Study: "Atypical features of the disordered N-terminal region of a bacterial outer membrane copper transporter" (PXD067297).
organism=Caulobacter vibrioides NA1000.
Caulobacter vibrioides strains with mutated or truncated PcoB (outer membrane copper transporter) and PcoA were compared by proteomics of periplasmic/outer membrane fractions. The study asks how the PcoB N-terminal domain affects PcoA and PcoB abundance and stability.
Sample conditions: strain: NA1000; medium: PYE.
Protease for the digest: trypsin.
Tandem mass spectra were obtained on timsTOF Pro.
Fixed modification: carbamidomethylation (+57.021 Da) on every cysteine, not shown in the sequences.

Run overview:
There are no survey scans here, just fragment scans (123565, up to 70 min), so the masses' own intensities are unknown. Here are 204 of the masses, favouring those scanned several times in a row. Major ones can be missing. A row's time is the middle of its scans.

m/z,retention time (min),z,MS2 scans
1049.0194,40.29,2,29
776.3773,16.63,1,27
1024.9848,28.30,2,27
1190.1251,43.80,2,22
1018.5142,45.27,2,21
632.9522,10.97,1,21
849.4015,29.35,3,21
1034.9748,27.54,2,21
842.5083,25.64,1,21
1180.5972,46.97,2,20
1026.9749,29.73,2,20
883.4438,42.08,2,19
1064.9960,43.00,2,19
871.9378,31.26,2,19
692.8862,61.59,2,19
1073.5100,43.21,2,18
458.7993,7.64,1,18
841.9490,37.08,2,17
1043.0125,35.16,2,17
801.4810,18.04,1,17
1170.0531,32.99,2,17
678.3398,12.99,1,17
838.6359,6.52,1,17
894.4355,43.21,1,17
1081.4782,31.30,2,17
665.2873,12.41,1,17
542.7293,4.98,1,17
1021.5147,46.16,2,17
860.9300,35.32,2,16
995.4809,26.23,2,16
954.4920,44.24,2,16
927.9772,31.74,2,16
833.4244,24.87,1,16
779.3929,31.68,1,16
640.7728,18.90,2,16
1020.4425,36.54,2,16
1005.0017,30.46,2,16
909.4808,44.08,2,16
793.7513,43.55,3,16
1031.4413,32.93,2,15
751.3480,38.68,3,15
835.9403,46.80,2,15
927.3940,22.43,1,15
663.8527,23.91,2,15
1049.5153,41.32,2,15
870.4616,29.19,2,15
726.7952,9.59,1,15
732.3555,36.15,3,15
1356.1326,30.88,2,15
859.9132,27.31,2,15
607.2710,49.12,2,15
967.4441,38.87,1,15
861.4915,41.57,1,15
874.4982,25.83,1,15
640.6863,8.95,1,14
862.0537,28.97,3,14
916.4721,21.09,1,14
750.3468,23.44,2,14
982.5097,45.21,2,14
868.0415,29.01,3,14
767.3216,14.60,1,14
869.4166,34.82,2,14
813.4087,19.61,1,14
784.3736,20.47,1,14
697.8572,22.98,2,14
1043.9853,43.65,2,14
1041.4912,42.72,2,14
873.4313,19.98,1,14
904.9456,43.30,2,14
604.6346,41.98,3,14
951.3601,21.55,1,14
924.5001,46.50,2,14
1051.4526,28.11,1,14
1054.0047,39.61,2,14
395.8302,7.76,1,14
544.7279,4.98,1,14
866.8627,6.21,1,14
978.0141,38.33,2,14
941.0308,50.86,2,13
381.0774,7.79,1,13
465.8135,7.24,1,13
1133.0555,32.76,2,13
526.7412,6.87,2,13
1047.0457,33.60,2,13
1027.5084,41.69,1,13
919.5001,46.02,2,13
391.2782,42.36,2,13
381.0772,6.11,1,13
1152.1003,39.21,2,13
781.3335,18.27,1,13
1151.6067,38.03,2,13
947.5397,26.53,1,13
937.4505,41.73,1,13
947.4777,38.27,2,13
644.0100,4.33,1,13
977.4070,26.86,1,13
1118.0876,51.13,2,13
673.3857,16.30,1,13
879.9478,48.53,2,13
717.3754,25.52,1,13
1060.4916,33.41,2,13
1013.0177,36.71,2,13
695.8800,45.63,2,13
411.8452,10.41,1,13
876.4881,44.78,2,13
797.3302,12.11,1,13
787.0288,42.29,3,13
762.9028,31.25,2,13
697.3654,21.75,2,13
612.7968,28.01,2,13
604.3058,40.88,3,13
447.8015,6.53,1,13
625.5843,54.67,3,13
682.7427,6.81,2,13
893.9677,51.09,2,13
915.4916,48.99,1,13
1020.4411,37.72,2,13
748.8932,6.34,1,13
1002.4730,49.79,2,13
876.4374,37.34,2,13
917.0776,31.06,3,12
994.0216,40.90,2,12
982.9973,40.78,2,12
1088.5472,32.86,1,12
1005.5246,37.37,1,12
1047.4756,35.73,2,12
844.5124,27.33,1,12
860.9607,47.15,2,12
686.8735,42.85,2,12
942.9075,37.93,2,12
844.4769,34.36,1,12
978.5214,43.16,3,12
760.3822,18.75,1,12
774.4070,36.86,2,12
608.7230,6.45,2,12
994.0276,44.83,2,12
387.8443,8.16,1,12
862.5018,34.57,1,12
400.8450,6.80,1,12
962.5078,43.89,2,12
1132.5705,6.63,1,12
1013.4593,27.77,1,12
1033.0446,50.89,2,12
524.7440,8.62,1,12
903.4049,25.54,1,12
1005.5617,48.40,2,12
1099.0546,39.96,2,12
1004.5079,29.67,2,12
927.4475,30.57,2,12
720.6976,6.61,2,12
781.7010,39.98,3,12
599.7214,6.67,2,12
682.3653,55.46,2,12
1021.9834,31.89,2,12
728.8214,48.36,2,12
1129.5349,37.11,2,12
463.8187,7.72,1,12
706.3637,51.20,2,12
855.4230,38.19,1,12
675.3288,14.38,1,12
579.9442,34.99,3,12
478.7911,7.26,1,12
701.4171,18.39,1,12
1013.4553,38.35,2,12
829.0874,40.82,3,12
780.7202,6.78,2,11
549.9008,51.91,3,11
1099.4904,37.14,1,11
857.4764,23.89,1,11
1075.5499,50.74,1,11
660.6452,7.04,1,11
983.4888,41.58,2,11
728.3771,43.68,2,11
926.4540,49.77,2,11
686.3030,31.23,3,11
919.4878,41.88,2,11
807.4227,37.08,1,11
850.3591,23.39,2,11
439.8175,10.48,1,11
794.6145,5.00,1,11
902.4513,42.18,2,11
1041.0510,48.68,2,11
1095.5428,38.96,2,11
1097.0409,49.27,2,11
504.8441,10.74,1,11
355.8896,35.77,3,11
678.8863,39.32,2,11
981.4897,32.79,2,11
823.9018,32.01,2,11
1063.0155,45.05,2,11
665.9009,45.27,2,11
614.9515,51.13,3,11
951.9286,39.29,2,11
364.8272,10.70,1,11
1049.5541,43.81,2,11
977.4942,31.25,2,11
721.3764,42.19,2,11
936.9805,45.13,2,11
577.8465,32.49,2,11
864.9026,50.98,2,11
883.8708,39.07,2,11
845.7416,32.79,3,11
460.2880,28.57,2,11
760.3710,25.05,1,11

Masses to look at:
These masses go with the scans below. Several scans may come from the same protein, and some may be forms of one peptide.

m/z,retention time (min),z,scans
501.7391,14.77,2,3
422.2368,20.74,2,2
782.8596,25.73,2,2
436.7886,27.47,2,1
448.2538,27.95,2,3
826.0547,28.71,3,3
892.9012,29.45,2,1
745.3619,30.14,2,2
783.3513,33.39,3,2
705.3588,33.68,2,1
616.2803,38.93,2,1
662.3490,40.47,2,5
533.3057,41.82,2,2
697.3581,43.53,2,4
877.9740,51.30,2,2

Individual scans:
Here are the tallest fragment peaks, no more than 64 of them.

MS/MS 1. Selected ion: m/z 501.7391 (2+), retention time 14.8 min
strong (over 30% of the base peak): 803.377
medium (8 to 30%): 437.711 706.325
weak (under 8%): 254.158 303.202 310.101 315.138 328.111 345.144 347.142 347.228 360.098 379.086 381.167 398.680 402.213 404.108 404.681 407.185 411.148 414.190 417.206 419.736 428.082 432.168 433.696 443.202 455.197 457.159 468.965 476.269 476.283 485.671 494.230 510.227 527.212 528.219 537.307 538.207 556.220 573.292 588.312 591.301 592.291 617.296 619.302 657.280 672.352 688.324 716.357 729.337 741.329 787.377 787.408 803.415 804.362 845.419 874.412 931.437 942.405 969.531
Ranked matches:
* AGAPDDEVTK - confident
Matched peaks: internal-PDD (328.111); y3 (347.228); y8(2+) (437.711); internal-PDDE (457.159); y4 (476.269); b6 (527.212); internal-PDDEV (556.220); y5-H2O (573.292); y5 (591.301); y6 (706.325); y7 (803.377); y8 (874.412); y9 (931.437)

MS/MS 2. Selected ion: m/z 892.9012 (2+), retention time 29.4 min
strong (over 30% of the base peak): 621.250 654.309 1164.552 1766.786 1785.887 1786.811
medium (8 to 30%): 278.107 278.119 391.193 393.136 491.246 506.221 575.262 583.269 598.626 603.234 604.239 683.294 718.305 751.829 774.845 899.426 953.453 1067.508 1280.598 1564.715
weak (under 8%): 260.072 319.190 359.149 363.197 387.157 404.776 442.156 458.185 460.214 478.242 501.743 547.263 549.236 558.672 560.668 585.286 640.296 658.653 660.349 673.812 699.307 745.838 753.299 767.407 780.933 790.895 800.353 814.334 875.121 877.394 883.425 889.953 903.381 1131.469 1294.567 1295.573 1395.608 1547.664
Ranked matches:
* GYGLDDPNADIYGDTAK - confident
Matched peaks: b3 (278.119); b4 (391.193); internal-DDPN (442.156); y5 (491.246); b5 (506.221); b6-H2O (603.234); b6 (621.250); y12(2+) (640.296); y6 (654.309); b7 (718.305); y14-NH3(2+) (745.838); y7 (767.407); b8-H2O (814.334); b9 (903.381); y9 (953.453); y10 (1067.508); y11 (1164.552); b12 (1294.567); b12 isotope (1295.573); y15-NH3 (1547.664); y15 (1564.715)

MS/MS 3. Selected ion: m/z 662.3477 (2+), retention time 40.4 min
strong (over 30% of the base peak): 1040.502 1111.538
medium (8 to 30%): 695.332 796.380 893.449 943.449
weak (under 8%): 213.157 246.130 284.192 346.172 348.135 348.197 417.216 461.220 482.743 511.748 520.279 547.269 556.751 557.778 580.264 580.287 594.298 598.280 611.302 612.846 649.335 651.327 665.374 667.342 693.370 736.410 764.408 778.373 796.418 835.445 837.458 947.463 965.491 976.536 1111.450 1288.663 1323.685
Ranked matches:
* LVAPFTPHLAEE - confident
Matched peaks: b2 (213.157); b3 (284.192); internal-PFT (346.172); y3 (348.135); y4 (461.220); y9-H2O(2+) (511.748); y10-H2O(2+) (547.269); y5-H2O (580.264); internal-PFTPH (580.287); y5 (598.280); internal-PFTPHL (693.370); y6 (695.332); y7-H2O (778.373); y7 (796.380); y8 (943.449); y9 (1040.502); y10 (1111.538); parent (1323.685)

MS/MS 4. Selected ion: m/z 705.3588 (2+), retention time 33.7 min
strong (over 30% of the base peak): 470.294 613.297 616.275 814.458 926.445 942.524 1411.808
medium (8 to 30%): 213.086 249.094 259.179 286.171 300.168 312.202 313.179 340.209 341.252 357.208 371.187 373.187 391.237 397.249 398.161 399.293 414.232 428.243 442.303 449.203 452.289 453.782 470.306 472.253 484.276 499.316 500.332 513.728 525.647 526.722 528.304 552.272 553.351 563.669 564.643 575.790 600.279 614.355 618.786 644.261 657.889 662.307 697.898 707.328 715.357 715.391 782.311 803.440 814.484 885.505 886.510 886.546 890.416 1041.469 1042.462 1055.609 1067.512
Ranked matches:
* IALADPNVM[Oxidation]AHLE - likely
Matched peaks: b5 (484.276); y11(2+) (613.297); y5 (616.275); y8 (926.445); y9 (1041.469)

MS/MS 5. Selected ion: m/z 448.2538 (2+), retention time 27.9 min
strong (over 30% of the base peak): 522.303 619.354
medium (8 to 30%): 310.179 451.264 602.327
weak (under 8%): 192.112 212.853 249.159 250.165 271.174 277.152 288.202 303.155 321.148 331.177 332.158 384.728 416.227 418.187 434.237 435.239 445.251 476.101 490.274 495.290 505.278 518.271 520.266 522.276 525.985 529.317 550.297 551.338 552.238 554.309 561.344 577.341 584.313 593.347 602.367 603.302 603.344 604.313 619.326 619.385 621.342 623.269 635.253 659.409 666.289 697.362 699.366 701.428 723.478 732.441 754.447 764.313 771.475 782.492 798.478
Ranked matches: no peptide assigned

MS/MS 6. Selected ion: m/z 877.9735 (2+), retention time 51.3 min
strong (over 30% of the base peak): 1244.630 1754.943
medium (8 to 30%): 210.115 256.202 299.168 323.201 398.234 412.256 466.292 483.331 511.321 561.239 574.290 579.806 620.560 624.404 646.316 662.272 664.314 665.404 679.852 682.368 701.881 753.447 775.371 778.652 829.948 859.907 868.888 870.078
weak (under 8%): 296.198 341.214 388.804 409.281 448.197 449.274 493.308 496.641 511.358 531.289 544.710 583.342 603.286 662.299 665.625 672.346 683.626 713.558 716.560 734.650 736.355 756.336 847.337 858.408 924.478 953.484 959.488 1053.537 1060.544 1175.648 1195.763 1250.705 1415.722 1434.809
Ranked matches:
* QVIGLPSTAILTGGGSFH - confident
Matched peaks: b3 (341.214); b4 (398.234); a5 (483.331); b5-H2O (493.308); b5 (511.321); y6 (561.239); y12(2+) (574.290); internal-PSTAIL (583.342); y7 (662.299); y8 (775.371); y10 (959.488); y11 (1060.544); y13 (1244.630); b16-H2O (1434.809); parent (1754.943)

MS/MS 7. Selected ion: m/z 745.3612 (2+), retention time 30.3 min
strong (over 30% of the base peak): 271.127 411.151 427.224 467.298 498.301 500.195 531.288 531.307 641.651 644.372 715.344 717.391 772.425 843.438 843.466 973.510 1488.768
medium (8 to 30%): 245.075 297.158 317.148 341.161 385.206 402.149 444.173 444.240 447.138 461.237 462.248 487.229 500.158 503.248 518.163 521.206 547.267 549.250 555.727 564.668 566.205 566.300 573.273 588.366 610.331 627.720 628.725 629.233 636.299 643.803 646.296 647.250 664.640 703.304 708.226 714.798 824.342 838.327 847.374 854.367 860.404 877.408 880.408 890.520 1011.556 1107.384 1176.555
Ranked matches:
* SIDDSEAQLAGDLR - likely
Matched peaks: internal-DDSE (447.138); b5-H2O (500.195); y5 (531.288); y12-H2O(2+) (636.299); y6 (644.372); b6 (647.250); y7 (772.425); y8 (843.466)

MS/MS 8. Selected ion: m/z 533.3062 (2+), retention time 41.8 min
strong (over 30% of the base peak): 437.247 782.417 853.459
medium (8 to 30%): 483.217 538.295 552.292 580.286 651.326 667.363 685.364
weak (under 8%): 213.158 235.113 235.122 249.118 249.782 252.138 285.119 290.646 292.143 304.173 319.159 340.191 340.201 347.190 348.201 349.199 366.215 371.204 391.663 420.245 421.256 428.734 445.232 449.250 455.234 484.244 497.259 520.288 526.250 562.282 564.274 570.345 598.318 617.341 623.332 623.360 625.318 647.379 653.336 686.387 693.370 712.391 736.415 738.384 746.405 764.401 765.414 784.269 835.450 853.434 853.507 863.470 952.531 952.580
Against scan 3, this peptide measures about 258.08 Da lighter. Shared peaks include that scan's b2. Moved by the same mass: that scan's y5 to 340.201 (y3 here), y6 to 437.247 (y4 here), y7 to 538.295 (y5 here), y8 to 685.364 (y6 here), y9 to 782.417 (y7 here).
Ranked matches:
* LVAPFTPHLA - confident
Matched peaks: b2 (213.158); y3 (340.201); internal-PHL (348.201); y4 (437.247); internal-TPHL (449.250); y5-H2O (520.288); y5 (538.295); internal-PFTPH (580.286); y6-H2O (667.363); y6 (685.364); internal-PFTPHL (693.370); y7-H2O (764.401); y7 (782.417); y8-H2O (835.450); y8 (853.459); b8 (863.470); y9 (952.531)

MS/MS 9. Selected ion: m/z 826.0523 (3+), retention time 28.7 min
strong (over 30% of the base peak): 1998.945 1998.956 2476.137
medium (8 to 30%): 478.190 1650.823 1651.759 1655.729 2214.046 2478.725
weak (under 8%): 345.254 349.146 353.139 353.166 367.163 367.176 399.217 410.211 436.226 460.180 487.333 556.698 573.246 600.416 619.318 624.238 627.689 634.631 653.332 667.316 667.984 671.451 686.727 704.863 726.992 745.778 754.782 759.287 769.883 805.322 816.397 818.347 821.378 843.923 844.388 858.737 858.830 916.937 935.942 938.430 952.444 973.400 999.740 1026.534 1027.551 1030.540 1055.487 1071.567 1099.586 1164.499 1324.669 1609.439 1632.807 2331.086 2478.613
Ranked matches:
* FDSQPAGDFAHDDSDEAALALRK - likely
Matched peaks: b4-H2O (460.180); b4 (478.190); y4 (487.333); y5 (600.416); y6 (671.451); b8 (818.347); b16-H2O(2+) (858.830); y20-NH3(2+) (1055.487); y19 (1998.956); y21 (2214.046); parent (2476.137)

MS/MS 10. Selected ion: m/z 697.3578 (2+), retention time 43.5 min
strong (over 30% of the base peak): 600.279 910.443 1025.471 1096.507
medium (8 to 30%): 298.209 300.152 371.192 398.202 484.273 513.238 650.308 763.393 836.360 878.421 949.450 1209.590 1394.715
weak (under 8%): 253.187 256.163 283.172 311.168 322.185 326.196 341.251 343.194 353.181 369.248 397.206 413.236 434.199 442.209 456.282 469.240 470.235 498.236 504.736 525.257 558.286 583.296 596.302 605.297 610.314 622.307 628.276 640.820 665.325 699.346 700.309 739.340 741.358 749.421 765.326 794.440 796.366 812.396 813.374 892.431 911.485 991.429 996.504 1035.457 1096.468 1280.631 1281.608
Ranked matches:
* IALADPNVMAHLE - confident
Matched peaks: internal-ALA (256.163); b3 (298.209); internal-LAD (300.152); internal-PNV (311.168); internal-AHL (322.185); a4 (341.251); b4 (369.248); internal-ALAD (371.192); internal-LADP (397.206); y3 (398.202); internal-PNVM (442.209); a5 (456.282); y4 (469.240); b5 (484.273); y9(2+) (513.238); b11-H2O(2+) (558.286); y5 (600.279); y11(2+) (605.297); y12(2+) (640.820); internal-PNVMAH (650.308); y6 (699.346); b8 (794.440); y7-NH3 (796.366); y8-H2O (892.431); y8 (910.443); b10 (996.504); y9 (1025.471); y10 (1096.507); y11 (1209.590); y12 (1280.631)

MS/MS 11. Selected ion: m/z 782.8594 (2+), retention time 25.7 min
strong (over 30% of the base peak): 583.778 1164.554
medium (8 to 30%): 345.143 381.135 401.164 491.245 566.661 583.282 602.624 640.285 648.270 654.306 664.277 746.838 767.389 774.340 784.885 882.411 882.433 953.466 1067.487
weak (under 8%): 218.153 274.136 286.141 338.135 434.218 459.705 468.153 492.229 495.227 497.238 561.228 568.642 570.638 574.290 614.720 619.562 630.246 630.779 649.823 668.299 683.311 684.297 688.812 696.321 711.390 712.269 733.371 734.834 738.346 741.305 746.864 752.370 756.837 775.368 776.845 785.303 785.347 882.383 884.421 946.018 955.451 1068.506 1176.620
Compared with scan 2, the neutral mass is about 220.08 Da lighter. Shared peaks include scan 2's y5, y6, y7, y9, y10, y11 and y12(2+). Shifted by that mass: scan 2's b5 to 286.141 (b3 here), b6 to 401.164 (b4 here), b9 to 683.311 (b7 here).
Ranked matches:
* GLDDPNADIYGDTAK - confident
Matched peaks: y2 (218.153); b3 (286.141); b4 (401.164); y4 (434.218); y5 (491.245); y12(2+) (640.285); y6 (654.306); b7 (683.311); y13-H2O(2+) (688.812); y7 (767.389); parent-NH3(2+) (774.340); y8 (882.411); y9 (953.466); y10 (1067.487); y11 (1164.554)

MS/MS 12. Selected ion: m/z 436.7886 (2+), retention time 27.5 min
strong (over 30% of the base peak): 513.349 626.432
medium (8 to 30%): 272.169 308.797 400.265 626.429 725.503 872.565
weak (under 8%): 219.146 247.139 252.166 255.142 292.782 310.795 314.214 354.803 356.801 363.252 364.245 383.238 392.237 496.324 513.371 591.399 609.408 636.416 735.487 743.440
Ranked matches:
* FVLLKPR - confident
Matched peaks: a2 (219.146); y2-NH3 (255.142); y2 (272.169); y6(2+) (363.252); y3-NH3 (383.238); y3 (400.265); y4-NH3 (496.324); y4 (513.349); y5-NH3 (609.408); y5 (626.432); y6 (725.503); parent (872.565)

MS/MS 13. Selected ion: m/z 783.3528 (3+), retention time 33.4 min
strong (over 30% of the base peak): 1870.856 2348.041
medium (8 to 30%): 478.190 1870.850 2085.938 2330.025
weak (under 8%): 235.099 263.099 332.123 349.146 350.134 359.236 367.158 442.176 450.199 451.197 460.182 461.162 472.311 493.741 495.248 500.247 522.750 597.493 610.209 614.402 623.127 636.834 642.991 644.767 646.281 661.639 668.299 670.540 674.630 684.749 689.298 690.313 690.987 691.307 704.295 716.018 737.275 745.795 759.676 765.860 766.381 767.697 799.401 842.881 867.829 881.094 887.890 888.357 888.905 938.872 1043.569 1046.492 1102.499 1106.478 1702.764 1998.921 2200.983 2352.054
Ranked matches:
* FDSQPAGDFAHDDSDEAALALR - confident
Matched peaks: b2 (263.099); b3-H2O (332.123); b3 (350.134); y3 (359.236); a4 (450.199); b4-H2O (460.182); b4-NH3 (461.162); b4 (478.190); y6 (614.402); b12(2+) (644.767); b6 (646.281); b14-NH3(2+) (737.275); b14(2+) (745.795); y14(2+) (765.860); y16-H2O(2+) (842.881); b16(2+) (867.829); b18(2+) (938.872); y16 (1702.764); y18 (1870.856); y19 (1998.921); y20 (2085.938); y21 (2200.983); parent (2348.041)

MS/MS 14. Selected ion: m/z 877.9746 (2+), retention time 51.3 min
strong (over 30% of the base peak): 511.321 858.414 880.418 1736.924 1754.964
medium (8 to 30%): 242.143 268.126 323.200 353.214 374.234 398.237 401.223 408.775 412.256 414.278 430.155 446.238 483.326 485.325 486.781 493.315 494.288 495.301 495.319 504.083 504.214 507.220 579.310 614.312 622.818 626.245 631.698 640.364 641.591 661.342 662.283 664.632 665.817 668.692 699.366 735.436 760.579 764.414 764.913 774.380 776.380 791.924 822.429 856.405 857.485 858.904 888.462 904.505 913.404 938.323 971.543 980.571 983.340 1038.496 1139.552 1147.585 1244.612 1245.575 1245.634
The same precursor as scan 6 and at about the same time. Recurring here: that scan's b4, b5 and y13.
Ranked matches:
* QVIGLPSTAILTGGGSFH - probable
Matched peaks: b3-H2O (323.200); b4 (398.237); a5 (483.326); b5-H2O (493.315); b5-NH3 (494.288); y5 (504.214); b5 (511.321); y13(2+) (622.818); y7 (662.283); y16(2+) (764.414); y16(2+) isotope (764.913); y9 (888.462); b10 (980.571); y12 (1147.585); y13 (1244.612)

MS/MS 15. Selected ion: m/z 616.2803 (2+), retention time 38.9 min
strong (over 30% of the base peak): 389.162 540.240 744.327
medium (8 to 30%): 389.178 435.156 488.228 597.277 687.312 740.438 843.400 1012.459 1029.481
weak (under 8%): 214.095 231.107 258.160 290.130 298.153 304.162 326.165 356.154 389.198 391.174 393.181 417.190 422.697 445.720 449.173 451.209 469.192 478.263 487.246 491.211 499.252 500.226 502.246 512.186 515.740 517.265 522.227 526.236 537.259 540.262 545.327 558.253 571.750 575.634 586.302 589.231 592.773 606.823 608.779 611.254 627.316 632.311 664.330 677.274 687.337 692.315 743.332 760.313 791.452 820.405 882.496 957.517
Ranked matches:
* AMWVGFPSHAE - confident
Matched peaks: internal-VGF (304.162); y3 (356.154); b3 (389.162); internal-GFPS (389.178); internal-MWV (417.190); b4 (488.228); y5-H2O (522.227); y5 (540.240); y10-H2O(2+) (571.750); y6 (687.312); b6 (692.315); y7 (744.327); y8 (843.400); y9 (1029.481)

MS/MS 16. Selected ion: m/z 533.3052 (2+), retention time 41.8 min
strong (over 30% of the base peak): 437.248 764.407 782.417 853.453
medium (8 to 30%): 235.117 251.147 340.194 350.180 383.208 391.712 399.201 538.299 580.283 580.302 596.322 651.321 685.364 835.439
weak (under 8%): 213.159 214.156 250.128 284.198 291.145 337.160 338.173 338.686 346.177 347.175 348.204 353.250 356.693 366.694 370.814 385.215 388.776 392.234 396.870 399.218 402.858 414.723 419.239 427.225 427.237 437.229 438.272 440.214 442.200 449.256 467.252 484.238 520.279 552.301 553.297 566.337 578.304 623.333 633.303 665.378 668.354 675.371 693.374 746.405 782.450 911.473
The same precursor as scan 8 and at about the same time. Recurring here: scan 8's b2, y3, y4, y5, y6, y7 and y8.
Ranked matches:
* LVAPFTPHLA - confident
Matched peaks: b2 (213.159); internal-PH (235.117); internal-HL (251.147); b3 (284.198); y3 (340.194); internal-PFT (346.177); internal-PHL (348.204); y7(2+) (391.712); y4-H2O (419.239); y8(2+) (427.237); y4 (437.248); y5-H2O (520.279); y5 (538.299); internal-PFTPH (580.283); y6 (685.364); internal-PFTPHL (693.374); y7-H2O (764.407); y7 (782.417); y8-H2O (835.439); y8 (853.453)

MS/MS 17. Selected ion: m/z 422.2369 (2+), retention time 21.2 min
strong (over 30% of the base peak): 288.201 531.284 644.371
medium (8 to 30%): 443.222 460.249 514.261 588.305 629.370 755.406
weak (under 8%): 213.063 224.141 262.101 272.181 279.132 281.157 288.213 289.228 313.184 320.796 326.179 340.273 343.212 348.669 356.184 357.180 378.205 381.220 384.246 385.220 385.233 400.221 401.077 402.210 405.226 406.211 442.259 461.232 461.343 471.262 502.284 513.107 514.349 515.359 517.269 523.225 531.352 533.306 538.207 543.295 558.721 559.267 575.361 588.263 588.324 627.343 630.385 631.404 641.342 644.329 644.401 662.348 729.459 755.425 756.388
Ranked matches:
* AQLAGDLR - probable
Matched peaks: y2 (288.201); b3 (313.184); y7-NH3(2+) (378.205); y3-H2O (385.220); y4-NH3 (443.222); y4 (460.249); y5-NH3 (514.261); y5 (531.284); y6-NH3 (627.343); y6 (644.371); y7-NH3 (755.406)

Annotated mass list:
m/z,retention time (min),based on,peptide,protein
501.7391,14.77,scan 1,AGAPDDEVTK,leuS
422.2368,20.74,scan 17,AQLAGDLR,Cytochrome c-type biogenesis protein (A0A0H3CAV2)
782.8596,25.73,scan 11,GLDDPNADIYGDTAK,Porphyromonas-type peptidyl-arginine deiminase (A0A0H3C5E1)
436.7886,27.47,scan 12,FVLLKPR,Cytochrome c-type biogenesis protein (A0A0H3CAV2)
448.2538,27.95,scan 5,unknown,-
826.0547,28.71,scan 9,FDSQPAGDFAHDDSDEAALALRK (uncertain),"leuS, if the peptide is right"
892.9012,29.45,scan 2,GYGLDDPNADIYGDTAK,Porphyromonas-type peptidyl-arginine deiminase (A0A0H3C5E1)
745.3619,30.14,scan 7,SIDDSEAQLAGDLR (uncertain),"Cytochrome c-type biogenesis protein (A0A0H3CAV2), if the peptide is right"
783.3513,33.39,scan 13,FDSQPAGDFAHDDSDEAALALR,leuS
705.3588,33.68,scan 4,IALADPNVM[Oxidation]AHLE (uncertain),"leuS, if the peptide is right"
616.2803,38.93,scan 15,AMWVGFPSHAE,Porphyromonas-type peptidyl-arginine deiminase (A0A0H3C5E1)
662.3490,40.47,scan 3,LVAPFTPHLAEE,leuS
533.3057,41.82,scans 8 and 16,LVAPFTPHLA,leuS
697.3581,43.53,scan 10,IALADPNVMAHLE,leuS
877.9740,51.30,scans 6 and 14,QVIGLPSTAILTGGGSFH,Porphyromonas-type peptidyl-arginine deiminase (A0A0H3C5E1)

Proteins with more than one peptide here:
- Scans 1, 3, 8, 10, 13 and 16: 5 peptides of Leucine--tRNA ligase (leuS, B8GW27). These scans cover residues 681-702, 761-772 and 819-841 of its 861 residues. Scans 4 and 9 may belong here too.
- Scans 2, 6, 11, 14 and 15: 4 peptides of Porphyromonas-type peptidyl-arginine deiminase (CCNA_00211, A0A0H3C5E1). These scans cover residues 14-24, 221-237 and 308-325 of its 335 residues.
- Scans 12 and 17: 2 peptides of Cytochrome c-type biogenesis protein (CCNA_02847, A0A0H3CAV2). These scans cover residues 58-65 and 92-98 of its 150 residues. Scan 7 may belong here too.